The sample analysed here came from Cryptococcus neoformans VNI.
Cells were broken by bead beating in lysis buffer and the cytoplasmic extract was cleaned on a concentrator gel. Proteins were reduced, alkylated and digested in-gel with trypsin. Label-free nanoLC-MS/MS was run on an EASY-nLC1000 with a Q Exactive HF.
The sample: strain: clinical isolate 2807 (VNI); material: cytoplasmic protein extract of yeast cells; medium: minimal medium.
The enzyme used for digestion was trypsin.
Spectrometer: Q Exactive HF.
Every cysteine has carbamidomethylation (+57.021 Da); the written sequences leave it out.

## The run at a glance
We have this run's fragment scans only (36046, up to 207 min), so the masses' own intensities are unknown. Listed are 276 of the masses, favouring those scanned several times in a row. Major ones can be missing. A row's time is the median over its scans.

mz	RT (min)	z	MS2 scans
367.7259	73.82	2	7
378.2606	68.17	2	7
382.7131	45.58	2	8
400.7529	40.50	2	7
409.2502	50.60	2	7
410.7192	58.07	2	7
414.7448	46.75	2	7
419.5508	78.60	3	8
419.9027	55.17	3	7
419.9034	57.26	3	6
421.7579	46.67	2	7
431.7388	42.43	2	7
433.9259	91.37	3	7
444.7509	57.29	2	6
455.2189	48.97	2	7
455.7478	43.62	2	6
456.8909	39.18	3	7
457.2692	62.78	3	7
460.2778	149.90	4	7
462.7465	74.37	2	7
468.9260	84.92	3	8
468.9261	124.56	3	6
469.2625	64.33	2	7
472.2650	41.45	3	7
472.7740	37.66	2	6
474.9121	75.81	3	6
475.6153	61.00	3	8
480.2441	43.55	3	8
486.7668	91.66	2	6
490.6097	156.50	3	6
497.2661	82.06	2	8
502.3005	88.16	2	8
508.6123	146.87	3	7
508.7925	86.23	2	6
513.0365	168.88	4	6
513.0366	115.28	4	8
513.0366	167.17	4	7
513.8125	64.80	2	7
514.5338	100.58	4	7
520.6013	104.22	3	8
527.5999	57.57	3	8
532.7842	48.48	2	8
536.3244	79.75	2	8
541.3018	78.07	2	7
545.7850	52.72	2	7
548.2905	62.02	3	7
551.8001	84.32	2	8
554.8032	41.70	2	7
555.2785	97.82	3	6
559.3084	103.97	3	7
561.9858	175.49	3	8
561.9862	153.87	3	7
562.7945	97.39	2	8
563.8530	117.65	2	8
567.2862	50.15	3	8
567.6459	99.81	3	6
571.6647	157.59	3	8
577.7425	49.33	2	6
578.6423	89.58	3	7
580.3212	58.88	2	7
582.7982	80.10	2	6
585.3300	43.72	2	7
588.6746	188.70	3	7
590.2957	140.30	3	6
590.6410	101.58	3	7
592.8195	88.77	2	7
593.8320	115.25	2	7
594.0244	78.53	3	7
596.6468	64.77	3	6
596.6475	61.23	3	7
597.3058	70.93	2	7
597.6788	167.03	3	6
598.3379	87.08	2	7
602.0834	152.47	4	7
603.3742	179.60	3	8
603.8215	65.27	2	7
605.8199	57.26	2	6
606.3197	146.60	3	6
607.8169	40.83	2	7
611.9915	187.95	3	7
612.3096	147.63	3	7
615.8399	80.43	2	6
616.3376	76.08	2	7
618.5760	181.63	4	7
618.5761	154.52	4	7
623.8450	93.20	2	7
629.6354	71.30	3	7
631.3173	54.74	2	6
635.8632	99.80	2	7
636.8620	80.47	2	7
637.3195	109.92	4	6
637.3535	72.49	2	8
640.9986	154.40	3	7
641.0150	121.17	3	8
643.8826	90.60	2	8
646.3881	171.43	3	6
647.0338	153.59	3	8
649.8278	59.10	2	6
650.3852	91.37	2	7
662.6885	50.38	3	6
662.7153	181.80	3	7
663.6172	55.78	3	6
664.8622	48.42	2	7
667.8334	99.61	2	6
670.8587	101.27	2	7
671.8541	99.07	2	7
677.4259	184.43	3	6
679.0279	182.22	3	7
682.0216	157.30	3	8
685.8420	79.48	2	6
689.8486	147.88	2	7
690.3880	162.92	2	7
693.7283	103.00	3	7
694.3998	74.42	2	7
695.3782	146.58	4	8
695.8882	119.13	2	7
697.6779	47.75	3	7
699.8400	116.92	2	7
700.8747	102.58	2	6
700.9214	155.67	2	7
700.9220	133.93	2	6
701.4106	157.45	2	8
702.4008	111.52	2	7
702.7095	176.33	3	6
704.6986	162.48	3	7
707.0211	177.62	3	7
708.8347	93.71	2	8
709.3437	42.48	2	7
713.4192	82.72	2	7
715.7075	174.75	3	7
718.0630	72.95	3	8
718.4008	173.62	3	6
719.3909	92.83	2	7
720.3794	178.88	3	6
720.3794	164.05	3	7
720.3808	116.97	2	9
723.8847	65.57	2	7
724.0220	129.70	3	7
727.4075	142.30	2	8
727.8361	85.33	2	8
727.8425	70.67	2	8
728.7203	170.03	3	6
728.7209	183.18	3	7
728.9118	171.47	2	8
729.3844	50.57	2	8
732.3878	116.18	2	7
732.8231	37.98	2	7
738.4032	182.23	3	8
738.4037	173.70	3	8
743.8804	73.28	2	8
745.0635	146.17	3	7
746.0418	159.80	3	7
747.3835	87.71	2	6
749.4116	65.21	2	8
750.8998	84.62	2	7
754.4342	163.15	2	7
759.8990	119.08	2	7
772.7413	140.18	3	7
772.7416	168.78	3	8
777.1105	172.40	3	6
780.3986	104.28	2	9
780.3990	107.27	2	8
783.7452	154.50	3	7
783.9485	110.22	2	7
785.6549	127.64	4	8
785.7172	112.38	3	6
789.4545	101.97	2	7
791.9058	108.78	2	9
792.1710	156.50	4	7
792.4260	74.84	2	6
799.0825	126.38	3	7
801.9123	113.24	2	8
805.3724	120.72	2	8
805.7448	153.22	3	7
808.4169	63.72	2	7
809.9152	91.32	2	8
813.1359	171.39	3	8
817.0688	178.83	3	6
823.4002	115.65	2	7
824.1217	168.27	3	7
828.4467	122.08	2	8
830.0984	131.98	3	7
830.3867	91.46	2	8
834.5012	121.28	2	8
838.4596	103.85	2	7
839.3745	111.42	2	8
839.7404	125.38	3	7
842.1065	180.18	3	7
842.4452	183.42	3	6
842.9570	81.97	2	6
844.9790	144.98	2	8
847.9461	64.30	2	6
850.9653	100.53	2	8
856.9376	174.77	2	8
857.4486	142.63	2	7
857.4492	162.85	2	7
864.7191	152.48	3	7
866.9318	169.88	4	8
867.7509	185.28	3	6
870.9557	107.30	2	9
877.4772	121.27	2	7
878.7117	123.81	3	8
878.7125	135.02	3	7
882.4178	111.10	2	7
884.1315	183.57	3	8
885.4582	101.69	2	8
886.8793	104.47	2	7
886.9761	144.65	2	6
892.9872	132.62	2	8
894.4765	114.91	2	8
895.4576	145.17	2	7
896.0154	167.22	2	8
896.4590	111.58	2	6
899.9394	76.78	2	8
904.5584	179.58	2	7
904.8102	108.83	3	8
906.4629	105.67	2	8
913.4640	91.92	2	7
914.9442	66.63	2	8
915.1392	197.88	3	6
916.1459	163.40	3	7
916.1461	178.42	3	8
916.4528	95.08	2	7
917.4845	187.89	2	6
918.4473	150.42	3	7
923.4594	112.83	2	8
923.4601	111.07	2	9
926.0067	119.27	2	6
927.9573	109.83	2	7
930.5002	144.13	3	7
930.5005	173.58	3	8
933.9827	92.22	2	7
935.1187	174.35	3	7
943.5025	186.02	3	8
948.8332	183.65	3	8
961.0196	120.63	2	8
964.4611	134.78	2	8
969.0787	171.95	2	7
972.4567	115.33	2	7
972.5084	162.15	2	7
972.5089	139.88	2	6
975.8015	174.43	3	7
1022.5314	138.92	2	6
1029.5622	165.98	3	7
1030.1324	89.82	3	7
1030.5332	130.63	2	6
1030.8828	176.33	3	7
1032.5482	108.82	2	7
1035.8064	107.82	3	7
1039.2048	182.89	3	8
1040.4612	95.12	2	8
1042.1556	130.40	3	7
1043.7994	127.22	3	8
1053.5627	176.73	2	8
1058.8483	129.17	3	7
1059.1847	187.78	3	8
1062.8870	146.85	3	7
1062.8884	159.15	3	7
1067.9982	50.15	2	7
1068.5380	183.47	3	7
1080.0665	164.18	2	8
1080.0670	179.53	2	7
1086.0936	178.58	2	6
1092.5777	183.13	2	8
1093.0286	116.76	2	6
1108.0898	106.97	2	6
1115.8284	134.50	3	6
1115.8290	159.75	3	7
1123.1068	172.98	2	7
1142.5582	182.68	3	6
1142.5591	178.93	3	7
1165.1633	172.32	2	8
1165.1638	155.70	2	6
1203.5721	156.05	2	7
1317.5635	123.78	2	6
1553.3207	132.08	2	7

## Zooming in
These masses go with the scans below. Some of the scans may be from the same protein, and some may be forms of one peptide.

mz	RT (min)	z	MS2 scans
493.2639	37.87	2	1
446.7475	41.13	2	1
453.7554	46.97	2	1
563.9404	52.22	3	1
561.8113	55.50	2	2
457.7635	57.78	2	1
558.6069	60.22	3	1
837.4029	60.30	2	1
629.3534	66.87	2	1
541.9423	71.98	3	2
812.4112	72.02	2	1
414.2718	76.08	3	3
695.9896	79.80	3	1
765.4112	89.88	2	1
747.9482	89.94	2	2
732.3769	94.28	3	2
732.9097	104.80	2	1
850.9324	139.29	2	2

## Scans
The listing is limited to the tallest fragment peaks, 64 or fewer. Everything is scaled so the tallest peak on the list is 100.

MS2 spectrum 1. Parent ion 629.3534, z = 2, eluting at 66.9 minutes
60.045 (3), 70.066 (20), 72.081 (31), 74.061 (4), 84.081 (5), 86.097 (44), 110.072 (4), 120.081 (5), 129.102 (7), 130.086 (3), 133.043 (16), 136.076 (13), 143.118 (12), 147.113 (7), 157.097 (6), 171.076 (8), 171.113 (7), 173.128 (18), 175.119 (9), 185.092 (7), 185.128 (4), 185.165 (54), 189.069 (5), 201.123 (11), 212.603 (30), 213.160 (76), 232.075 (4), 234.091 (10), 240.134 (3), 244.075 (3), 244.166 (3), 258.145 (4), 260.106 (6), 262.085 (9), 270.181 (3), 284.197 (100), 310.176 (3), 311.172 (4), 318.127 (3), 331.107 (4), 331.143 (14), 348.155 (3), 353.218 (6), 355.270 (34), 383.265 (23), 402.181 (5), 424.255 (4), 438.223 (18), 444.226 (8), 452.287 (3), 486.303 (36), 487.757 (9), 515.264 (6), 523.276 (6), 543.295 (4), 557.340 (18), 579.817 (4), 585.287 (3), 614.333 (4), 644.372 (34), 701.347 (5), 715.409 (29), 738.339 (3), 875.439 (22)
Peak assignments:
| m/z | ion |
|---|---|
| 60.045 | imm. S |
| 70.066 | imm. P |
| 72.081 | imm. V |
| 74.061 | imm. T |
| 86.097 | imm. L/I |
| 133.043 | imm. C(cam) |
| 143.118 | internal-AV-CO |
| 171.113 | internal-AV |
| 175.119 | y1 |
| 185.128 | internal-LA |
| 185.165 | a2 |
| 213.160 | b2 |
| 232.075 | internal-CA |
| 260.106 | internal-VC |
| 284.197 | b3 |
| 331.143 | internal-AVC |
| 355.270 | a4 |
| 383.265 | b4 |
| 402.181 | internal-AVCA |
| 438.223 | y8^2+ |
| 444.226 | internal-LAVC |
| 486.303 | y4 |
| 487.757 | y9^2+ |
| 523.276 | y10^2+ |
| 543.295 | b5 |
| 557.340 | y5 |
| 579.817 | y11^2+ |
| 614.333 | b6 |
| 644.372 | y6 |
| 715.409 | y7 |
| 875.439 | y8 |
Top candidate: VLAVCASAPTLR, very strong, 99%

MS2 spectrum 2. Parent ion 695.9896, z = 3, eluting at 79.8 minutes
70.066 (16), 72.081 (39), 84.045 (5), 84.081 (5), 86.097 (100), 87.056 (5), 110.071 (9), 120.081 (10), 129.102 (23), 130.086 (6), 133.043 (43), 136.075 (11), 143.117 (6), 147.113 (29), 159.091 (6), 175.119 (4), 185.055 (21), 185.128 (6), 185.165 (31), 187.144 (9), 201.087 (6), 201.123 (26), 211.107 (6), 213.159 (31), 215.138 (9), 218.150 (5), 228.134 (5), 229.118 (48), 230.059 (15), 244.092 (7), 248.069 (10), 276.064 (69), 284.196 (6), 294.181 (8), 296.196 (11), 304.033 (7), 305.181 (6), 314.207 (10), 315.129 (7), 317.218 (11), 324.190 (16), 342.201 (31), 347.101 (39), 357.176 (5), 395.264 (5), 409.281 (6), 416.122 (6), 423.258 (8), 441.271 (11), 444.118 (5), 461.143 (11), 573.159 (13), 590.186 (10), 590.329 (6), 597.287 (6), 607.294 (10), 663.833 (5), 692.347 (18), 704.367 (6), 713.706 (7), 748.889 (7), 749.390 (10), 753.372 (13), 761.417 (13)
Peak assignments:
| m/z | ion |
|---|---|
| 70.066 | imm. P |
| 84.045 | imm. E-H2O |
| 84.081 | imm. K-NH3 |
| 86.097 | imm. L/I |
| 87.056 | imm. N |
| 110.071 | imm. H |
| 120.081 | imm. F |
| 129.102 | y1-H2O |
| 130.086 | y1-NH3 |
| 133.043 | a1 |
| 147.113 | y1 |
| 185.128 | internal-IA |
| 201.087 | internal-AE |
| 244.092 | internal-NE |
| 248.069 | a2 |
| 276.064 | b2 |
| 284.196 | internal-LGI |
| 315.129 | internal-ANE |
| 317.218 | y3 |
| 347.101 | b3 |
| 357.176 | internal-NEL |
| 444.118 | b4-NH3 |
| 461.143 | b4 |
| 573.159 | b5-NH3 |
| 590.186 | b5 |
| 607.294 | y11^2+ |
| 663.833 | y12^2+ |
| 692.347 | y13^2+ |
| 748.889 | y14^2+ |
| 749.390 | y14^2+ 13C |
| 761.417 | y7 |
Top candidate: CDANELGIAEDHPAFEGIK, very strong, 99%
Probable co-eluting peptide: EVIVAQGVYESAK [z=2] - y2 218.150, b2 229.118, y3 305.181, b3 342.201, b4 441.271, y5 597.287, y7 753.372

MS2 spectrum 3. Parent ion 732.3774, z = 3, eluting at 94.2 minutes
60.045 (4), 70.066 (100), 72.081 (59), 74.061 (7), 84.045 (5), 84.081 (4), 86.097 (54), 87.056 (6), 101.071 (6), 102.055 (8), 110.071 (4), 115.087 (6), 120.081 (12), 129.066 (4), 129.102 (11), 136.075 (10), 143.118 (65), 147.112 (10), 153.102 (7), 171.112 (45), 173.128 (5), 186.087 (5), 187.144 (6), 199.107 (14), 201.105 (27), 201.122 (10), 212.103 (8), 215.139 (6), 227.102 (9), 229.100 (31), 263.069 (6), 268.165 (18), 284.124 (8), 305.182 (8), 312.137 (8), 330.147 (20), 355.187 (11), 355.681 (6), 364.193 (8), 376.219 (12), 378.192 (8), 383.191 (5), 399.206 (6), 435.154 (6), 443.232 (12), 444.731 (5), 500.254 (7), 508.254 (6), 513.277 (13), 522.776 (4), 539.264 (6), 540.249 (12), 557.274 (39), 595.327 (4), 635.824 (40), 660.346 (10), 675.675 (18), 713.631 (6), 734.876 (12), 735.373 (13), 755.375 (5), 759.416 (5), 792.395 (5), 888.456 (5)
Peak assignments:
| m/z | ion |
|---|---|
| 70.066 | imm. P |
| 72.081 | imm. V |
| 74.061 | y1^2+ |
| 84.045 | imm. E-H2O |
| 84.081 | imm. K-NH3 |
| 86.097 | imm. L/I |
| 87.056 | imm. N |
| 101.071 | internal-AG-CO |
| 102.055 | imm. E |
| 110.071 | imm. H |
| 120.081 | imm. F |
| 129.066 | internal-AG |
| 129.102 | y1-H2O |
| 143.118 | a2 |
| 147.112 | y1 |
| 153.102 | b2-H2O |
| 171.112 | b2 |
| 187.144 | internal-TL-CO |
| 199.107 | internal-PT |
| 201.105 | internal-PM-CO |
| 212.103 | internal-NP |
| 215.139 | internal-TL |
| 227.102 | internal-PE |
| 229.100 | internal-PM |
| 268.165 | b3 |
| 284.124 | internal-PEG |
| 305.182 | y3 |
| 312.137 | internal-PMT-H2O |
| 330.147 | internal-PMT |
| 376.219 | y4 |
| 383.191 | internal-PEGV |
| 399.206 | b4 |
| 443.232 | internal-LPMT |
| 444.731 | y8^2+ |
| 500.254 | b5 |
| 513.277 | y5 |
| 522.776 | y10^2+ |
| 557.274 | internal-PMTLN |
| 595.327 | b6-H2O |
| 635.824 | y12^2+ |
| 660.346 | y6 |
| 675.675 | y19^3+ |
| 734.876 | y14^2+ |
| 735.373 | y14^2+ 13C |
| 759.416 | y7 |
| 888.456 | y8 |
Top candidate: GLPMTLNPTPEGVEVFHAGTK, very strong, 99%

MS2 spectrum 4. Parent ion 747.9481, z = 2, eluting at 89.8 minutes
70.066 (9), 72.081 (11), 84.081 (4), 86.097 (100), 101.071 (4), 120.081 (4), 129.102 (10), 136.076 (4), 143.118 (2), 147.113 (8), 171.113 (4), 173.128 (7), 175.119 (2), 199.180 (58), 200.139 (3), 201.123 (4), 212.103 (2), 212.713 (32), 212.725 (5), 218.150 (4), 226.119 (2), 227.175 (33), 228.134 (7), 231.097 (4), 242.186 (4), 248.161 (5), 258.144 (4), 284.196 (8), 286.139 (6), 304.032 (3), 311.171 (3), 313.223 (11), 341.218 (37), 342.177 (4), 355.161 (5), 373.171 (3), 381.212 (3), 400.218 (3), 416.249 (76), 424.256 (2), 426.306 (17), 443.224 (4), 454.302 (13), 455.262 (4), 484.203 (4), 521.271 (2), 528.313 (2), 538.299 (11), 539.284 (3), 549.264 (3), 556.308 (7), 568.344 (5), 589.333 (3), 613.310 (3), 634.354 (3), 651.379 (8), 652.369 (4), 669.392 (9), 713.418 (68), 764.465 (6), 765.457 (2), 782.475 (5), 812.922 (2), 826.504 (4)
Peak assignments:
| m/z | ion |
|---|---|
| 70.066 | imm. P |
| 84.081 | imm. K-NH3 |
| 86.097 | imm. L/I |
| 129.102 | y1-H2O |
| 143.118 | internal-IG-CO |
| 147.113 | y1 |
| 171.113 | internal-IG |
| 173.128 | internal-SI-CO |
| 199.180 | a2 |
| 200.139 | internal-IN-CO |
| 201.123 | internal-SI |
| 227.175 | b2 |
| 228.134 | internal-IN |
| 248.161 | y2 |
| 284.196 | b3 |
| 313.223 | a4 |
| 341.218 | b4 |
| 342.177 | internal-GGIN |
| 416.249 | y4 |
| 426.306 | a5 |
| 454.302 | b5 |
| 568.344 | b6 |
| 651.379 | b7-H2O |
| 652.369 | b7-NH3 |
| 669.392 | b7 |
| 713.418 | y7 |
| 764.465 | b8-H2O |
| 782.475 | b8 |
| 826.504 | y8 |
Top candidate: IIGGINTIPSIPATK, very strong, 99%

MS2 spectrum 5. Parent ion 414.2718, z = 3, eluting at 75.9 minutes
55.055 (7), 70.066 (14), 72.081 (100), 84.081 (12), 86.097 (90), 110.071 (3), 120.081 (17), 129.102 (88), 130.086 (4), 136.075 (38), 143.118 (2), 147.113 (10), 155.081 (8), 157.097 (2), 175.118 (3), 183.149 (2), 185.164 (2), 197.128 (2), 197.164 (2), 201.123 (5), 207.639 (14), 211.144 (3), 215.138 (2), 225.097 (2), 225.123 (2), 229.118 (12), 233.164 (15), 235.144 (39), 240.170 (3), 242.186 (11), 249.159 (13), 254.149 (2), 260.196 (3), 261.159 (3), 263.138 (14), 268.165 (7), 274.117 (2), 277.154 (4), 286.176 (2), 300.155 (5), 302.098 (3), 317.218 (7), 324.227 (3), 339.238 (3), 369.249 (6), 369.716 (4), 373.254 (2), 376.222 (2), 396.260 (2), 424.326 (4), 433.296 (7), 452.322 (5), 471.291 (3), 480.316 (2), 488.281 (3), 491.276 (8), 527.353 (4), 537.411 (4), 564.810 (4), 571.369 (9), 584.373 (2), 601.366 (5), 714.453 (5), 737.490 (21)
Peak assignments:
| m/z | ion |
|---|---|
| 70.066 | imm. P |
| 72.081 | imm. V |
| 84.081 | imm. K-NH3 |
| 86.097 | imm. L/I |
| 129.102 | y1-H2O |
| 130.086 | y1-NH3 |
| 136.075 | imm. Y |
| 147.113 | y1 |
| 155.081 | internal-PG |
| 183.149 | internal-PL-CO |
| 207.639 | y4^2+ |
| 211.144 | internal-PL |
| 235.144 | a2 |
| 242.186 | y2-H2O |
| 249.159 | internal-YI-CO |
| 260.196 | y2 |
| 263.138 | b2 |
| 268.165 | internal-LPG |
| 277.154 | internal-YI |
| 317.218 | y3 |
| 324.227 | internal-PLL |
| 339.238 | internal-IKP |
| 369.249 | y7^2+ |
| 376.222 | b3 |
| 396.260 | y4-H2O |
| 433.296 | y8^2+ |
| 452.322 | internal-IKPL |
| 527.353 | y5 |
| 571.369 | y10^2+ |
| 601.366 | b5 |
| 714.453 | b6 |
| 737.490 | y7 |
Top candidate: VYIKPLLPGIK, very strong, 99%

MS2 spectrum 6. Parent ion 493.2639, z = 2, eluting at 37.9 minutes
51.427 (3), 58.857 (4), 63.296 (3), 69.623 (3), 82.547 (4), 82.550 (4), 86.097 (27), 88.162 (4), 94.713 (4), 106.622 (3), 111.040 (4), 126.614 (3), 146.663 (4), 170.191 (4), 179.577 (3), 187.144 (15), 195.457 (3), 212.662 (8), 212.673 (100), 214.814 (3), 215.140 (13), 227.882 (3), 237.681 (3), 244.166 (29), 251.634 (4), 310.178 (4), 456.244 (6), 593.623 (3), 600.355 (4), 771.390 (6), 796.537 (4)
Peak assignments:
| m/z | ion |
|---|---|
| 86.097 | imm. L/I |
| 187.144 | a2 |
| 215.140 | b2 |
| 244.166 | y2 |
| 456.244 | y4 |
| 771.390 | y7 |
Top candidate: ITTDVPDPK, strong, 90%

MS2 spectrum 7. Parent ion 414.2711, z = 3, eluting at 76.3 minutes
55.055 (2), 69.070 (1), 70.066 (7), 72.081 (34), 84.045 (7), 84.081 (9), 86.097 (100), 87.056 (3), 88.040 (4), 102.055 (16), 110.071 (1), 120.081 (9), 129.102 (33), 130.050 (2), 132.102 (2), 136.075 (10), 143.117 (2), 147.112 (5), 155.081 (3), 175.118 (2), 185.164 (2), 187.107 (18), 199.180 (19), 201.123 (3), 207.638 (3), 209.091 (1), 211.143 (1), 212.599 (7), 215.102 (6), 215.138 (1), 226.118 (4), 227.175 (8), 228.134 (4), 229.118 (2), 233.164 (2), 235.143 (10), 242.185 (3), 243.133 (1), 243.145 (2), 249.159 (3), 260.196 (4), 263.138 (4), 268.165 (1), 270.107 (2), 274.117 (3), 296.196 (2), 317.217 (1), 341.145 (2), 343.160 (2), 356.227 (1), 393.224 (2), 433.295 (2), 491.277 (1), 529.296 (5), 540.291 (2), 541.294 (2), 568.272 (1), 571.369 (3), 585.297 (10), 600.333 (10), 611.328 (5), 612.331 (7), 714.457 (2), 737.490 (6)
Same precursor as scan 5 and at about the same time. Shared peaks include scan 5's b6, y1, y2, y3, y4^2+, y7, y8^2+ and y10^2+.
Peak assignments:
| m/z | ion |
|---|---|
| 70.066 | imm. P |
| 72.081 | imm. V |
| 84.081 | imm. K-NH3 |
| 86.097 | imm. L/I |
| 129.102 | y1-H2O |
| 136.075 | imm. Y |
| 147.112 | y1 |
| 155.081 | internal-PG |
| 199.180 | internal-LL-CO |
| 207.638 | y4^2+ |
| 211.143 | internal-PL |
| 227.175 | internal-LL |
| 235.143 | a2 |
| 242.185 | y2-H2O |
| 260.196 | y2 |
| 263.138 | b2 |
| 268.165 | internal-LPG |
| 317.217 | y3 |
| 433.295 | y8^2+ |
| 571.369 | y10^2+ |
| 714.457 | b6 |
| 737.490 | y7 |
Top candidate: VYIKPLLPGIK, very strong, 99%

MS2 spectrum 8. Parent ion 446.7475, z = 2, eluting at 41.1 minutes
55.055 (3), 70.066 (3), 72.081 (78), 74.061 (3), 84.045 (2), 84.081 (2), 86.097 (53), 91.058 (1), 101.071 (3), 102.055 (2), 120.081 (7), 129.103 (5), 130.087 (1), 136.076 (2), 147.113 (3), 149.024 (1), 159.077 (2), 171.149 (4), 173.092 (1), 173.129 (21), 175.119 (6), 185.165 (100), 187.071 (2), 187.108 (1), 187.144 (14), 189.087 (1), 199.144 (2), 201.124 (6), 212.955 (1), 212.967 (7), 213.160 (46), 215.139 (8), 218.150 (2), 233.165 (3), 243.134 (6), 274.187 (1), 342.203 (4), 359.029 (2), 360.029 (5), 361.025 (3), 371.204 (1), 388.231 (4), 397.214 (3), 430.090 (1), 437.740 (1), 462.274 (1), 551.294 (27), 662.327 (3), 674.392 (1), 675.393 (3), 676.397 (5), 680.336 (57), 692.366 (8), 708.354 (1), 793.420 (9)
Peak assignments:
| m/z | ion |
|---|---|
| 72.081 | imm. V |
| 84.045 | imm. E-H2O |
| 86.097 | imm. L/I |
| 102.055 | imm. E |
| 136.076 | imm. Y |
| 175.119 | y1 |
| 185.165 | a2 |
| 213.160 | b2 |
| 215.139 | internal-LE-CO |
| 243.134 | internal-LE |
| 274.187 | y2 |
| 342.203 | b3 |
| 371.204 | y3-NH3 |
| 388.231 | y3 |
| 397.214 | y6^2+ |
| 437.740 | p-H2O^2+ |
| 551.294 | y4 |
| 662.327 | y5-H2O |
| 680.336 | y5 |
| 793.420 | y6 |
Top candidate: VLEYNVR, strong, 95%

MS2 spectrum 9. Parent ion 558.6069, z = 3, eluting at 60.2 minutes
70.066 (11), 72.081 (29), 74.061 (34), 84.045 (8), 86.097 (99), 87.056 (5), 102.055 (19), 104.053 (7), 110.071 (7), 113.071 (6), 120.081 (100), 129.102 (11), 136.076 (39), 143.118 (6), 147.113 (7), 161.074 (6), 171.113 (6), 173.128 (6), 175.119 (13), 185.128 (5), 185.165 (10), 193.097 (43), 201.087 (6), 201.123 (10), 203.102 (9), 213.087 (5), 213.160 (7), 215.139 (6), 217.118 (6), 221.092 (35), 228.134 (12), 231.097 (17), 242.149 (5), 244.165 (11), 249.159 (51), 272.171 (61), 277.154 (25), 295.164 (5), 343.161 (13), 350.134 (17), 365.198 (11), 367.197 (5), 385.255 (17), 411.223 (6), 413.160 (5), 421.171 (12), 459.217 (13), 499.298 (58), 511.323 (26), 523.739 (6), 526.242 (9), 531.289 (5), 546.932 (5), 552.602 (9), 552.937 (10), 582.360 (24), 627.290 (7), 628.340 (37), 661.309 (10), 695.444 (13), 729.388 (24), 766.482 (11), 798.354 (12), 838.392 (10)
Peak assignments:
| m/z | ion |
|---|---|
| 70.066 | imm. P |
| 74.061 | imm. T |
| 84.045 | imm. E-H2O |
| 86.097 | imm. L/I |
| 87.056 | imm. N |
| 102.055 | imm. E |
| 104.053 | imm. M |
| 110.071 | imm. H |
| 120.081 | imm. F |
| 161.074 | a2 |
| 175.119 | y1 |
| 203.102 | internal-TE-CO |
| 213.087 | internal-TE-H2O |
| 215.139 | internal-IT |
| 228.134 | internal-NI |
| 231.097 | internal-TE |
| 272.171 | y2 |
| 365.198 | y6^2+ |
| 385.255 | y3 |
| 413.160 | b4 |
| 499.298 | y4 |
| 523.739 | b11^2+ |
| 526.242 | b5 |
| 552.602 | p-H2O^3+ |
| 552.937 | p-H2O^3+ 13C |
| 627.290 | b6 |
| 628.340 | y5 |
| 729.388 | y6 |
| 798.354 | b9 |
Top candidate: GMSHITGGGFTENIPR, very strong, 99%

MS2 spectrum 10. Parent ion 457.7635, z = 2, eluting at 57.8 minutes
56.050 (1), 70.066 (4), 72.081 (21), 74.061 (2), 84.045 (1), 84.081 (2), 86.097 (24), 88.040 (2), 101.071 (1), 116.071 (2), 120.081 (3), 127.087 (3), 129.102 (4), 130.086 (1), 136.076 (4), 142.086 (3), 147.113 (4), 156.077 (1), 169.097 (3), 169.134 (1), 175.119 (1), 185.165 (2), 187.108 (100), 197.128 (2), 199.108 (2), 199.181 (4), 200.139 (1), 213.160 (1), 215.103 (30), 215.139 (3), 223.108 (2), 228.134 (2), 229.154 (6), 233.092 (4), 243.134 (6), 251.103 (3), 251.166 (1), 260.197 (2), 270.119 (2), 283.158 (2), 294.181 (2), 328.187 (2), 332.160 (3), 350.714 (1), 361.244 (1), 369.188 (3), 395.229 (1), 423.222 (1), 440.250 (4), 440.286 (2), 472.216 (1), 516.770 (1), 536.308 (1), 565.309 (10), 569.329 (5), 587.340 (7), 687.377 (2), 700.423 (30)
Peak assignments:
| m/z | ion |
|---|---|
| 70.066 | imm. P |
| 72.081 | imm. V |
| 74.061 | imm. T |
| 84.045 | imm. E-H2O |
| 84.081 | imm. K-NH3 |
| 86.097 | imm. L/I |
| 88.040 | a1 |
| 129.102 | y1-H2O |
| 130.086 | y1-NH3 |
| 147.113 | y1 |
| 185.165 | internal-VL-CO |
| 187.108 | a2 |
| 197.128 | internal-TI-H2O |
| 199.108 | internal-PT |
| 213.160 | internal-VL |
| 215.103 | b2 |
| 215.139 | internal-TI |
| 243.134 | internal-LE |
| 260.197 | y2 |
| 328.187 | b3 |
| 350.714 | y6^2+ |
| 361.244 | y3 |
| 440.286 | y4-H2O |
| 569.329 | y5-H2O |
| 587.340 | y5 |
| 700.423 | y6 |
Top candidate: DVLEPTIK, strong, 95%

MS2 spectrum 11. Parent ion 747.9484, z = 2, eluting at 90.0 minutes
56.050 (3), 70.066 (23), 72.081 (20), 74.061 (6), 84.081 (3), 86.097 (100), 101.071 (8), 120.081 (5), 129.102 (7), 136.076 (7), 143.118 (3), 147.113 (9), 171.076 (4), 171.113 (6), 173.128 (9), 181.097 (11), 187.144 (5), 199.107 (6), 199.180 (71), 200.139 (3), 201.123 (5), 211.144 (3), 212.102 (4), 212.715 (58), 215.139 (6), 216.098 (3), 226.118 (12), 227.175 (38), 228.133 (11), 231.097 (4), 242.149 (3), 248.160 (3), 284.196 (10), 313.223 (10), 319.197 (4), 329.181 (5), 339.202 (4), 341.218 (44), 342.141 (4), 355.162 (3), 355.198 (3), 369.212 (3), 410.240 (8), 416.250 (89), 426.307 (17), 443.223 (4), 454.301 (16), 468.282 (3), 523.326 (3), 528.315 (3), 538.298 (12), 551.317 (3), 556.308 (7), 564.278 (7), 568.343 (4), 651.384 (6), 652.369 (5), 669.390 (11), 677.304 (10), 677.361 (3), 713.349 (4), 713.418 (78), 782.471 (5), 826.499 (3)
Same precursor as scan 4 and at about the same time. Recurring here: scan 4's b6, b7, b8, y1, y2, y4, y7 and y8.
Peak assignments:
| m/z | ion |
|---|---|
| 70.066 | imm. P |
| 74.061 | imm. T |
| 84.081 | imm. K-NH3 |
| 86.097 | imm. L/I |
| 129.102 | y1-H2O |
| 143.118 | internal-IG-CO |
| 147.113 | y1 |
| 171.113 | internal-IG |
| 173.128 | internal-SI-CO |
| 187.144 | internal-TI-CO |
| 199.180 | a2 |
| 200.139 | internal-IN-CO |
| 201.123 | internal-SI |
| 211.144 | internal-IP |
| 215.139 | internal-TI |
| 216.098 | internal-NT |
| 227.175 | b2 |
| 228.133 | internal-IN |
| 248.160 | y2 |
| 284.196 | b3 |
| 313.223 | a4 |
| 319.197 | y3 |
| 329.181 | internal-INT |
| 341.218 | b4 |
| 369.212 | internal-SIPA |
| 416.250 | y4 |
| 426.307 | a5 |
| 454.301 | b5 |
| 551.317 | b6-NH3 |
| 568.343 | b6 |
| 651.384 | b7-H2O |
| 652.369 | b7-NH3 |
| 669.390 | b7 |
| 713.418 | y7 |
| 782.471 | b8 |
| 826.499 | y8 |
Top candidate: IIGGINTIPSIPATK, very strong, 99%

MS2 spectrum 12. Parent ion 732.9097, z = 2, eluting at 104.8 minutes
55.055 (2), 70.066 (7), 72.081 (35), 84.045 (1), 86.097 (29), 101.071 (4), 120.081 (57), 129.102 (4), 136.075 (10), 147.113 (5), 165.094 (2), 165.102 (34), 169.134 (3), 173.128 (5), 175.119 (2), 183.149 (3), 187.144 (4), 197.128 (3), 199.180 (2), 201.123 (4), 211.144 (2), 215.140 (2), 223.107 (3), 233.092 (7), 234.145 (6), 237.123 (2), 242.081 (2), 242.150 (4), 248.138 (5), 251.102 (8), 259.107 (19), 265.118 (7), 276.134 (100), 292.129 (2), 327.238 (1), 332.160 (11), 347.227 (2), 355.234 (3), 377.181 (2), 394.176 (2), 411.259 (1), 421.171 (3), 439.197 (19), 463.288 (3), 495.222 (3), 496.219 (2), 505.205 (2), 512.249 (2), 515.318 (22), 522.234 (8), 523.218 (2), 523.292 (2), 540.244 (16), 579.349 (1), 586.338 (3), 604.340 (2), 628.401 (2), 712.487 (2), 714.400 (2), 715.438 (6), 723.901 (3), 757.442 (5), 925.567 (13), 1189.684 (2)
Peak assignments:
| m/z | ion |
|---|---|
| 70.066 | imm. P |
| 84.045 | imm. Q-NH3 |
| 86.097 | imm. L/I |
| 101.071 | imm. Q |
| 120.081 | imm. F |
| 129.102 | y1-H2O |
| 136.075 | imm. Y |
| 147.113 | y1 |
| 173.128 | internal-IS-CO |
| 183.149 | internal-PI-CO |
| 201.123 | internal-IS |
| 211.144 | internal-PI |
| 234.145 | y2 |
| 237.123 | internal-YT-CO |
| 248.138 | a2 |
| 259.107 | b2-NH3 |
| 265.118 | internal-YT |
| 276.134 | b2 |
| 292.129 | internal-QY |
| 347.227 | y3 |
| 411.259 | internal-PISL |
| 439.197 | b3 |
| 463.288 | y9^2+ |
| 512.249 | a4 |
| 515.318 | y5 |
| 522.234 | b4-H2O |
| 523.218 | b4-NH3 |
| 540.244 | b4 |
| 579.349 | internal-PISLPA |
| 586.338 | y11-H2O^2+ |
| 628.401 | y6 |
| 715.438 | y7 |
| 723.901 | p-H2O^2+ |
| 925.567 | y9 |
| 1189.684 | y11 |
Top candidate: FQYTPISLPALSK, very strong, 99%

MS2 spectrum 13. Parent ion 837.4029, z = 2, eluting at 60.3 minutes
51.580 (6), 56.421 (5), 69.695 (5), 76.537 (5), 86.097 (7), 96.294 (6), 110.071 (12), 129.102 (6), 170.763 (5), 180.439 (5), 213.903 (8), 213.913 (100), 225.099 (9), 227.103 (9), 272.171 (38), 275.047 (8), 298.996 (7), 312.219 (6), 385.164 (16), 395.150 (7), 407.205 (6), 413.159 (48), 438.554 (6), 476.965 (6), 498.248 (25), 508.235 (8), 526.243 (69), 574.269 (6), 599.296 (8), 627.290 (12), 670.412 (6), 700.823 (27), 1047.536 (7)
The same neutral mass as scan 9, in a different charge state and at about the same time. Recurring here: that scan's b4, b5, b6 and y2.
Peak assignments:
| m/z | ion |
|---|---|
| 86.097 | imm. L/I |
| 110.071 | imm. H |
| 225.099 | internal-SH |
| 272.171 | y2 |
| 385.164 | a4 |
| 395.150 | b4-H2O |
| 413.159 | b4 |
| 498.248 | a5 |
| 508.235 | b5-H2O |
| 526.243 | b5 |
| 599.296 | a6 |
| 627.290 | b6 |
Top candidate: GMSHITGGGFTENIPR, strong, 90%

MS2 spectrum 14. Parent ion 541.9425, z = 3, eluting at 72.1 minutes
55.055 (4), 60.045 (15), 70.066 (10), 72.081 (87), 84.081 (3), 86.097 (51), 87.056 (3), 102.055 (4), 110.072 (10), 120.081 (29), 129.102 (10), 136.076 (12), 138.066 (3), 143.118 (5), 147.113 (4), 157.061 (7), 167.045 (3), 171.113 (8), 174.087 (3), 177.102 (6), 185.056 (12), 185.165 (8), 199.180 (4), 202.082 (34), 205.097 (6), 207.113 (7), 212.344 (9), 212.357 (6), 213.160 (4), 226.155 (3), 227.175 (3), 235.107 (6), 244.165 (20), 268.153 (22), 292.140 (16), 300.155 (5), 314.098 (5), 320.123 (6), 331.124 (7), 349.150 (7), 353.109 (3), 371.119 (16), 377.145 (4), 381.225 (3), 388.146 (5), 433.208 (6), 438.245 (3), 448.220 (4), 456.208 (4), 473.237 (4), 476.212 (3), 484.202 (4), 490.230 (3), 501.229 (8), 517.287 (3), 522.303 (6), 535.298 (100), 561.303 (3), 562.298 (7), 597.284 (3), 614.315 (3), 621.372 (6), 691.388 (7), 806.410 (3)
Peak assignments:
| m/z | ion |
|---|---|
| 60.045 | a1 |
| 70.066 | imm. P |
| 72.081 | imm. V |
| 84.081 | imm. K-NH3 |
| 86.097 | imm. L/I |
| 87.056 | imm. N |
| 102.055 | imm. E |
| 110.072 | imm. H |
| 120.081 | imm. F |
| 129.102 | y1-H2O |
| 143.118 | internal-GI-CO |
| 147.113 | y1 |
| 171.113 | internal-GI |
| 174.087 | a2 |
| 177.102 | internal-GF-CO |
| 185.056 | b2-NH3 |
| 199.180 | internal-IL-CO |
| 202.082 | b2 |
| 205.097 | internal-GF |
| 226.155 | y2-H2O |
| 227.175 | internal-IL |
| 244.165 | y2 |
| 268.153 | y5^2+ |
| 292.140 | internal-PGH |
| 300.155 | internal-EGI |
| 314.098 | b3-NH3 |
| 320.123 | internal-GFD |
| 331.124 | b3 |
| 371.119 | b4-NH3 |
| 377.145 | internal-GFDG |
| 381.225 | y3 |
| 388.146 | b4 |
| 433.208 | internal-LGFD |
| 438.245 | y4 |
| 473.237 | a5 |
| 484.202 | b5-NH3 |
| 501.229 | b5 |
| 535.298 | y5 |
| 562.298 | y11^2+ |
| 597.284 | b6-NH3 |
| 614.315 | b6 |
| 691.388 | y7 |
| 806.410 | y8 |
Top candidate: SNEGILGFDGVPGHPK, very strong, 99%

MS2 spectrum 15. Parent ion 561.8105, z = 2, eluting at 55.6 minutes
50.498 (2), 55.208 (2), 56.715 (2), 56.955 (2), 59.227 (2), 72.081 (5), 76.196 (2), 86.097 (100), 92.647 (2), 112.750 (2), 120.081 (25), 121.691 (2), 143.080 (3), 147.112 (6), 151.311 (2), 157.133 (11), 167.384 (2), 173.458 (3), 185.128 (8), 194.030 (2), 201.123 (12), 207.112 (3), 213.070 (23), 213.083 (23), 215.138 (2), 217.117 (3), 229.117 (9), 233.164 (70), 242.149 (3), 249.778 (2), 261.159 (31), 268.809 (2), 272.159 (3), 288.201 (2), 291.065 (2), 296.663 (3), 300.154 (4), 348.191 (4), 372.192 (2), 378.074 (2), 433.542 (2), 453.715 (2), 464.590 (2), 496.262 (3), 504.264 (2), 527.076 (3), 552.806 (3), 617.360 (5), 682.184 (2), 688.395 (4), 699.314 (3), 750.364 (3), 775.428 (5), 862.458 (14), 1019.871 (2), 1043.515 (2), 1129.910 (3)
Peak assignments:
| m/z | ion |
|---|---|
| 72.081 | imm. V |
| 86.097 | imm. L/I |
| 120.081 | imm. F |
| 147.112 | y1 |
| 233.164 | a2 |
| 261.159 | b2 |
| 348.191 | b3 |
| 496.262 | y10-H2O^2+ |
| 552.806 | p-H2O^2+ |
| 617.360 | y6 |
| 688.395 | y7 |
| 775.428 | y8 |
| 862.458 | y9 |
Top candidate: IFSSASNLGVK, very strong, 99%

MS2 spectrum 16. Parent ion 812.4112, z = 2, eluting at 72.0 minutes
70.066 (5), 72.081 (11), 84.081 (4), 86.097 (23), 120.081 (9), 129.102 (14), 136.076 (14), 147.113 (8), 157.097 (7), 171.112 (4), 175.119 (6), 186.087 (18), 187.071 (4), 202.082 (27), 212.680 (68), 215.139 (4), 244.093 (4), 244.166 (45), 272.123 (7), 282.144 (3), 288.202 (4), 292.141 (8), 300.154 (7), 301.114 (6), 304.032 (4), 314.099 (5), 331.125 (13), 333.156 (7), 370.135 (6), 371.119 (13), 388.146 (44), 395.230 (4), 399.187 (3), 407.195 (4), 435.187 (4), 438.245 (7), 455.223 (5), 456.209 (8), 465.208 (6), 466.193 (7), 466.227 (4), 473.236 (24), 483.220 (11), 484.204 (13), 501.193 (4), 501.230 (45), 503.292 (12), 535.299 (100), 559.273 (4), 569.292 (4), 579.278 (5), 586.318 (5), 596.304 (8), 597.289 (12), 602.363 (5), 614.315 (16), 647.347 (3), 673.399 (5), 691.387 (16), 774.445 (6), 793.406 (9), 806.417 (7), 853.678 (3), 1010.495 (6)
Same neutral mass as scan 14, in a different charge state and at about the same time. Shared peaks include that scan's b5, b6, y1, y2, y4, y5, y7 and y8.
Peak assignments:
| m/z | ion |
|---|---|
| 70.066 | imm. P |
| 72.081 | imm. V |
| 84.081 | imm. K-NH3 |
| 86.097 | imm. L/I |
| 120.081 | imm. F |
| 129.102 | y1-H2O |
| 147.113 | y1 |
| 157.097 | internal-GV |
| 171.112 | internal-GI |
| 187.071 | internal-EG |
| 202.082 | b2 |
| 244.093 | internal-NE |
| 244.166 | y2 |
| 272.123 | internal-DGV |
| 282.144 | internal-EGI-H2O |
| 292.141 | internal-PGH |
| 300.154 | internal-EGI |
| 301.114 | internal-NEG |
| 314.099 | b3-NH3 |
| 331.125 | b3 |
| 370.135 | b4-H2O |
| 371.119 | b4-NH3 |
| 388.146 | b4 |
| 438.245 | y4 |
| 473.236 | a5 |
| 483.220 | b5-H2O |
| 484.204 | b5-NH3 |
| 501.230 | b5 |
| 535.299 | y5 |
| 586.318 | a6 |
| 596.304 | b6-H2O |
| 597.289 | b6-NH3 |
| 614.315 | b6 |
| 647.347 | y13^2+ |
| 691.387 | y7 |
| 806.417 | y8 |
Top candidate: SNEGILGFDGVPGHPK, very strong, 99%
Probable co-eluting peptide: ANFSSNDITAVNTIR [z=2] - y1 175.119, b2 186.087, y2 288.202, b3 333.156, y4 503.292, y5 602.363, y6 673.399, y7 774.445

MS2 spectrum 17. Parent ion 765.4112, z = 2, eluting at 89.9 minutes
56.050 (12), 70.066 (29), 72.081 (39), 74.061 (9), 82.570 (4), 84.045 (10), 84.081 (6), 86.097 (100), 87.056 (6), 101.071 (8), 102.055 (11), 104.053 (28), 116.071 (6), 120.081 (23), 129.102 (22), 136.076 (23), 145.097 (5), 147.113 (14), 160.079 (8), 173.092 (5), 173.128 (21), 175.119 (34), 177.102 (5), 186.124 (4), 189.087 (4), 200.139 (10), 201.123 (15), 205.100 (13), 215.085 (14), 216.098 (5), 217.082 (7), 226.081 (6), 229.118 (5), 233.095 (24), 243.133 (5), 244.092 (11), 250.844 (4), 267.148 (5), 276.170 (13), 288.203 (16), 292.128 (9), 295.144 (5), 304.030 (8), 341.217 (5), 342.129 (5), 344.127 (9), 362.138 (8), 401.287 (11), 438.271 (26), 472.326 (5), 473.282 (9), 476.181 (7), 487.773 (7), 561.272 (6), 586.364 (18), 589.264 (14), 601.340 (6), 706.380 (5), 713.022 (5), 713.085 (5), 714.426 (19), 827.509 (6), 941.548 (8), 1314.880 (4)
Peak assignments:
| m/z | ion |
|---|---|
| 74.061 | imm. T |
| 84.045 | imm. E-H2O |
| 86.097 | imm. L/I |
| 87.056 | imm. N |
| 101.071 | imm. Q |
| 102.055 | imm. E |
| 104.053 | imm. M |
| 175.119 | y1 |
| 205.100 | a2 |
| 215.085 | b2-H2O |
| 216.098 | internal-EN-CO |
| 226.081 | internal-EN-H2O |
| 233.095 | b2 |
| 244.092 | internal-EN |
| 288.203 | y2 |
| 341.217 | internal-LNL |
| 344.127 | b3-H2O |
| 362.138 | b3 |
| 401.287 | y3 |
| 472.326 | y4 |
| 476.181 | b4 |
| 561.272 | a5 |
| 586.364 | y5 |
| 589.264 | b5 |
| 714.426 | y6 |
| 827.509 | y7 |
| 941.548 | y8 |
Top candidate: MTENLNLQNALLR, very strong, 99%

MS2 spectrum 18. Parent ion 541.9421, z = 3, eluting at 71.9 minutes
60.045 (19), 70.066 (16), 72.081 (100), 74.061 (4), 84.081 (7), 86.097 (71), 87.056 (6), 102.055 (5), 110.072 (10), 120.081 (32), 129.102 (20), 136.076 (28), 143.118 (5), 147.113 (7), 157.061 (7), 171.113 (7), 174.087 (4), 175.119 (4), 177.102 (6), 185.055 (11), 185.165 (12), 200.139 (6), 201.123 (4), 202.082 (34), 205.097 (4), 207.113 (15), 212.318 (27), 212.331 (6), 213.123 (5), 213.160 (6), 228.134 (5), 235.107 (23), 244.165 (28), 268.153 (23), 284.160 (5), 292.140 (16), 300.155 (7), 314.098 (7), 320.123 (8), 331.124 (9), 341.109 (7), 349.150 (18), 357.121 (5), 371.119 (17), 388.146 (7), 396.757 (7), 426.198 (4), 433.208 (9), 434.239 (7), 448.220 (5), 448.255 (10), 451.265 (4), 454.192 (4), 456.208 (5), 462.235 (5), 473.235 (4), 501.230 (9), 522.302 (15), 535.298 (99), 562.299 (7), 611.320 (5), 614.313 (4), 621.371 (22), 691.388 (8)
Same precursor as scan 14 and at about the same time. The peaks in common include that scan's b5, b6, y1, y2, y5, y5^2+, y7 and y11^2+.
Peak assignments:
| m/z | ion |
|---|---|
| 60.045 | a1 |
| 70.066 | imm. P |
| 72.081 | imm. V |
| 74.061 | y1^2+ |
| 84.081 | imm. K-NH3 |
| 86.097 | imm. L/I |
| 87.056 | imm. N |
| 102.055 | imm. E |
| 110.072 | imm. H |
| 120.081 | imm. F |
| 129.102 | y1-H2O |
| 143.118 | internal-GI-CO |
| 147.113 | y1 |
| 171.113 | internal-GI |
| 174.087 | a2 |
| 177.102 | internal-GF-CO |
| 185.055 | b2-NH3 |
| 202.082 | b2 |
| 205.097 | internal-GF |
| 244.165 | y2 |
| 268.153 | y5^2+ |
| 292.140 | internal-PGH |
| 300.155 | internal-EGI |
| 314.098 | b3-NH3 |
| 320.123 | internal-GFD |
| 331.124 | b3 |
| 371.119 | b4-NH3 |
| 388.146 | b4 |
| 433.208 | internal-LGFD |
| 473.235 | a5 |
| 501.230 | b5 |
| 535.298 | y5 |
| 562.299 | y11^2+ |
| 614.313 | b6 |
| 691.388 | y7 |
Top candidate: SNEGILGFDGVPGHPK, very strong, 99%

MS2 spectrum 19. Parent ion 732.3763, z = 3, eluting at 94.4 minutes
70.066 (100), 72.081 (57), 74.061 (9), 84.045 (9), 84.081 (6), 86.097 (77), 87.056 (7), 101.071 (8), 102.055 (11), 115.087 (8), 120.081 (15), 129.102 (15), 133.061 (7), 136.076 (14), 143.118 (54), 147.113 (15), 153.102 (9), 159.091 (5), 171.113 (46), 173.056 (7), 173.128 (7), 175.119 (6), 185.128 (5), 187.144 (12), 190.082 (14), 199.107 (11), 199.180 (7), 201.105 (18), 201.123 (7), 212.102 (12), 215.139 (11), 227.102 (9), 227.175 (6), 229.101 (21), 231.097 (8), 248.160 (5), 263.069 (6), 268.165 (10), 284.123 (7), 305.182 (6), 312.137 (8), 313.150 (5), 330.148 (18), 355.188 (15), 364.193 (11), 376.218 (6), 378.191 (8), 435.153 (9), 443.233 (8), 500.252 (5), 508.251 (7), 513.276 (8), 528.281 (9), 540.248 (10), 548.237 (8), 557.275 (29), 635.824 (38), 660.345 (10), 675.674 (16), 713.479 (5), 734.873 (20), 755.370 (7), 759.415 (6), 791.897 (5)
Same precursor as scan 3 and at about the same time. Shared peaks include scan 3's y3, y4, y5, y6, y7, y12^2+, y14^2+ and y19^3+.
Peak assignments:
| m/z | ion |
|---|---|
| 70.066 | imm. P |
| 72.081 | imm. V |
| 74.061 | y1^2+ |
| 84.045 | imm. E-H2O |
| 84.081 | imm. K-NH3 |
| 86.097 | imm. L/I |
| 87.056 | imm. N |
| 102.055 | imm. E |
| 120.081 | imm. F |
| 129.102 | y1-H2O |
| 143.118 | a2 |
| 147.113 | y1 |
| 153.102 | b2-H2O |
| 171.113 | b2 |
| 187.144 | internal-TL-CO |
| 199.107 | internal-PT |
| 201.105 | internal-PM-CO |
| 212.102 | internal-NP |
| 215.139 | internal-TL |
| 227.102 | internal-PE |
| 229.101 | internal-PM |
| 248.160 | y2 |
| 268.165 | b3 |
| 284.123 | internal-PEG |
| 305.182 | y3 |
| 312.137 | internal-PMT-H2O |
| 313.150 | internal-NPT |
| 330.148 | internal-PMT |
| 376.218 | y4 |
| 443.233 | internal-LPMT |
| 500.252 | b5 |
| 513.276 | y5 |
| 557.275 | internal-PMTLN |
| 635.824 | y12^2+ |
| 660.345 | y6 |
| 675.674 | y19^3+ |
| 734.873 | y14^2+ |
| 759.415 | y7 |
| 791.897 | y15^2+ |
Top candidate: GLPMTLNPTPEGVEVFHAGTK, very strong, 99%

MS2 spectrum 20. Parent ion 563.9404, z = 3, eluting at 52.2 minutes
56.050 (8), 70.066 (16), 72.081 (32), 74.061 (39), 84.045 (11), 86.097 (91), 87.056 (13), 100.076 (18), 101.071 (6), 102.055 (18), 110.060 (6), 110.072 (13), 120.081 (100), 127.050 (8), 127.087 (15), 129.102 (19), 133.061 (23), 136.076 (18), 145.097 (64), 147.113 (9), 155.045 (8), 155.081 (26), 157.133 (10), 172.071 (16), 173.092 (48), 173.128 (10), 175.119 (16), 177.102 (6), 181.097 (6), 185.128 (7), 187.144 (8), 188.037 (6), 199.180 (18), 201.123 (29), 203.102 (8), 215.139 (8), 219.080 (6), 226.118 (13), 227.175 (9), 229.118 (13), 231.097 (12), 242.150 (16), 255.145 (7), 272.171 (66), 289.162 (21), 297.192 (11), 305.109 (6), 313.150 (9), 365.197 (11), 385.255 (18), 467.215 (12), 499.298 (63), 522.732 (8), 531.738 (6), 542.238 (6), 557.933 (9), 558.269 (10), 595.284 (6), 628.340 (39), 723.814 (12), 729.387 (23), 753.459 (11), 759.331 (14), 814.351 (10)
Against scan 9, the neutral mass is about 16.00 Da heavier. Recurring here: that scan's y1, y2, y3, y4, y5, y6 and y6^2+. Moved by the same mass, divided by the ion's charge: scan 9's b5 to 542.238, b9 to 814.351, b11^2+ to 531.738.
Peak assignments:
| m/z | ion |
|---|---|
| 70.066 | imm. P |
| 74.061 | imm. T |
| 84.045 | imm. E-H2O |
| 86.097 | imm. L/I |
| 87.056 | imm. N |
| 102.055 | imm. E |
| 110.072 | imm. H |
| 120.081 | imm. F |
| 172.071 | internal-GGG |
| 175.119 | y1 |
| 187.144 | internal-IT-CO |
| 203.102 | internal-TE-CO |
| 215.139 | internal-IT |
| 231.097 | internal-TE |
| 255.145 | y2-NH3 |
| 272.171 | y2 |
| 365.197 | y6^2+ |
| 385.255 | y3 |
| 499.298 | y4 |
| 522.732 | b11-H2O^2+ |
| 531.738 | b11^2+ |
| 542.238 | b5 |
| 557.933 | p-H2O^3+ |
| 558.269 | p-H2O^3+ 13C |
| 628.340 | y5 |
| 729.387 | y6 |
| 814.351 | b9 |
Top candidate: GM(ox)SHITGGGFTENIPR, very strong, 99%

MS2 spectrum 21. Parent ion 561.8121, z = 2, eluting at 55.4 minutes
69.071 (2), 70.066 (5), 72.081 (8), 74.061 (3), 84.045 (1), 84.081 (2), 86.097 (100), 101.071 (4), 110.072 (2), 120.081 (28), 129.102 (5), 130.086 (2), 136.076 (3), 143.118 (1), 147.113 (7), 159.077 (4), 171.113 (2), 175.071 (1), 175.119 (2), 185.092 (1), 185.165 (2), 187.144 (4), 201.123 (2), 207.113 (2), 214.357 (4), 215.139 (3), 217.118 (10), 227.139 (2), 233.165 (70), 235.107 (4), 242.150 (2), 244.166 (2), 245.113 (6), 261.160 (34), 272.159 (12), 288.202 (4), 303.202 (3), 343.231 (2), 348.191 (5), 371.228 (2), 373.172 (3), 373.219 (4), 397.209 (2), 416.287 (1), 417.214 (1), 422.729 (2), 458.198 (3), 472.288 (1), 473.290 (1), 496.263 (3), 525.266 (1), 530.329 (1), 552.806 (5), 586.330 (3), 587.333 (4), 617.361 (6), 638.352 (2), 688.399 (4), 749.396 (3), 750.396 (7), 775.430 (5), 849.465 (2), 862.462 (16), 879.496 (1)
Same precursor as scan 15 and at about the same time. Recurring here: scan 15's b2, b3, y1, y6, y7, y8 and y9.
Peak assignments:
| m/z | ion |
|---|---|
| 72.081 | imm. V |
| 84.081 | imm. K-NH3 |
| 86.097 | imm. L/I |
| 120.081 | imm. F |
| 129.102 | y1-H2O |
| 130.086 | y1-NH3 |
| 143.118 | internal-LG-CO |
| 147.113 | y1 |
| 171.113 | internal-LG |
| 175.071 | internal-SS |
| 207.113 | internal-FS-CO |
| 233.165 | a2 |
| 235.107 | internal-FS |
| 261.160 | b2 |
| 303.202 | y3 |
| 348.191 | b3 |
| 416.287 | y4 |
| 417.214 | b4-H2O |
| 422.729 | y9-H2O^2+ |
| 496.263 | y10-H2O^2+ |
| 530.329 | y5 |
| 552.806 | p-H2O^2+ |
| 617.361 | y6 |
| 688.399 | y7 |
| 775.430 | y8 |
| 862.462 | y9 |
Top candidate: IFSSASNLGVK, very strong, 99%
Probable co-eluting peptide: TGIVYNVTPR [z=2] - b2 159.077, y1 175.119, b3 272.159, b4 371.228, y3 373.219, y4 472.288, y5 586.330, y6 749.396

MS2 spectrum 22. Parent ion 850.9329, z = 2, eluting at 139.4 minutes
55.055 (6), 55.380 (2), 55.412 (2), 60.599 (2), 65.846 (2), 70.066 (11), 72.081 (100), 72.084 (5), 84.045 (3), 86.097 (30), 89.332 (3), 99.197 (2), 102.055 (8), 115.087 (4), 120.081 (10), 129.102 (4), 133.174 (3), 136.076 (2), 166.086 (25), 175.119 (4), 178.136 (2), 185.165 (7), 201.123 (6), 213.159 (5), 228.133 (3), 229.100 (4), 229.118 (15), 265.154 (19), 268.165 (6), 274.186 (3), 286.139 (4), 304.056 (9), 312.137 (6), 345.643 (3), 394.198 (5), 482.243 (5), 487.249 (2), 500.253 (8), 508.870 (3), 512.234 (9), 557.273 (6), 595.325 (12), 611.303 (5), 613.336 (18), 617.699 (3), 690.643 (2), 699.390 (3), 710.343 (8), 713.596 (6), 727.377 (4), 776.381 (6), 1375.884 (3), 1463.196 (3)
Compared with scan 19, this peptide measures about 494.26 Da lighter. Shared peaks include that scan's b3 and b5. Moved by the same mass: that scan's y6 to 166.086 (y1 here), y7 to 265.154 (y2 here).
Peak assignments:
| m/z | ion |
|---|---|
| 70.066 | imm. P |
| 72.081 | imm. V |
| 84.045 | imm. E-H2O |
| 86.097 | imm. L/I |
| 102.055 | imm. E |
| 120.081 | imm. F |
| 166.086 | y1 |
| 201.123 | internal-VE-CO |
| 228.133 | internal-LN |
| 229.100 | internal-PM |
| 229.118 | internal-VE |
| 265.154 | y2 |
| 268.165 | b3 |
| 286.139 | internal-EGV |
| 394.198 | y3 |
| 482.243 | b5-H2O |
| 500.253 | b5 |
| 512.234 | internal-PEGVE |
| 557.273 | internal-PMTLN |
| 595.325 | b6-H2O |
| 611.303 | internal-PEGVEV |
| 613.336 | b6 |
| 727.377 | b7 |
| 776.381 | y7 |
Top candidate: GLPMTLNPTPEGVEVF, very strong, 99%

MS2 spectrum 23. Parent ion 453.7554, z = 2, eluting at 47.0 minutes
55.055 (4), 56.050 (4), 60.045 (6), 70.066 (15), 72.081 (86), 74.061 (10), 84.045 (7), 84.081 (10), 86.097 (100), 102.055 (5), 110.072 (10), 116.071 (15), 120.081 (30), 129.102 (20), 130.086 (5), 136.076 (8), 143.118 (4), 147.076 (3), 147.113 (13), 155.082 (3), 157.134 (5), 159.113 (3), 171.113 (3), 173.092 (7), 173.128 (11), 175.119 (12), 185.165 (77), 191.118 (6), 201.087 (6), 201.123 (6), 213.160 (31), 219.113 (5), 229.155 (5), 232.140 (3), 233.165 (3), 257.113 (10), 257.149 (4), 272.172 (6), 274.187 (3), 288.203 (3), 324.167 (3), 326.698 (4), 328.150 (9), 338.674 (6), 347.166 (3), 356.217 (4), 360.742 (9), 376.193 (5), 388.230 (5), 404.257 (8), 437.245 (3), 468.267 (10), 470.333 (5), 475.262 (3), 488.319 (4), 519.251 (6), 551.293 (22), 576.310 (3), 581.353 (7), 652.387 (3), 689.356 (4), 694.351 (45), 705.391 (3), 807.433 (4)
Against scan 8, the neutral mass is about 14.02 Da heavier. The peaks in common include that scan's b2, y1, y2, y3 and y4. Moved by the same mass: scan 8's b3 to 356.217, y5 to 694.351, y6 to 807.433.
Peak assignments:
| m/z | ion |
|---|---|
| 72.081 | imm. V |
| 86.097 | imm. L/I |
| 136.076 | imm. Y |
| 175.119 | y1 |
| 185.165 | a2 |
| 213.160 | b2 |
| 229.155 | internal-LE(me)-CO |
| 257.149 | internal-LE(me) |
| 274.187 | y2 |
| 338.674 | y5-H2O^2+ |
| 356.217 | b3 |
| 388.230 | y3 |
| 551.293 | y4 |
| 694.351 | y5 |
| 807.433 | y6 |
Top candidate: VLE(me)YNVR, strong, 90%

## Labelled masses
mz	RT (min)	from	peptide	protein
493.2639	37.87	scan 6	ITTDVPDPK	Pim1 protein RNA transporter 2 (J9VVU6)
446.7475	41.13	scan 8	VLEYNVR	ADE57
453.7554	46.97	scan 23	VLE(me)YNVR	ADE57
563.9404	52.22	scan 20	GM(ox)SHITGGGFTENIPR	ADE57
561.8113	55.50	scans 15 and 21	IFSSASNLGVK	ADE57
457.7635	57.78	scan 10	DVLEPTIK	ADE57
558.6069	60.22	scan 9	GMSHITGGGFTENIPR	ADE57
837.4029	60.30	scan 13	GMSHITGGGFTENIPR	ADE57
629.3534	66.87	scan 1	VLAVCASAPTLR	ADE57
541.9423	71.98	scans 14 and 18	SNEGILGFDGVPGHPK	Pim1 protein RNA transporter 2 (J9VVU6)
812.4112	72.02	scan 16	SNEGILGFDGVPGHPK	Pim1 protein RNA transporter 2 (J9VVU6)
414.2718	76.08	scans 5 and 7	VYIKPLLPGIK	ADE57
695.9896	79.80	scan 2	CDANELGIAEDHPAFEGIK	Pim1 protein RNA transporter 2 (J9VVU6)
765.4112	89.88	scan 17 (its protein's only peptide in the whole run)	MTENLNLQNALLR	COQ6 (rests on one peptide)
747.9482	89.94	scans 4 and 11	IIGGINTIPSIPATK	Pim1 protein RNA transporter 2 (J9VVU6)
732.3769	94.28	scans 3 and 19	GLPMTLNPTPEGVEVFHAGTK	ADE57
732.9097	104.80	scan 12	FQYTPISLPALSK	Pim1 protein RNA transporter 2 (J9VVU6)
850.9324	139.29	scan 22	GLPMTLNPTPEGVEVF	ADE57

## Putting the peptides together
- Scans 1, 3, 5, 7, 8, 9, 10, 13, 15, 19, 20, 21, 22 and 23: 8 peptides of Bifunctional purine biosynthetic protein ADE5,7 (ADE57, J9VYP5). These scans cover residues 272-279, 305-311, 371-391, 404-415, 679-689 and 695-721 of its 802 residues.
- Scans 2, 4, 6, 11, 12, 14, 16 and 18: 5 peptides of Pim1 protein RNA transporter 2 (CNAG_06545, J9VVU6). These scans cover residues 70-84, 173-181, 236-264 and 403-421 of its 590 residues.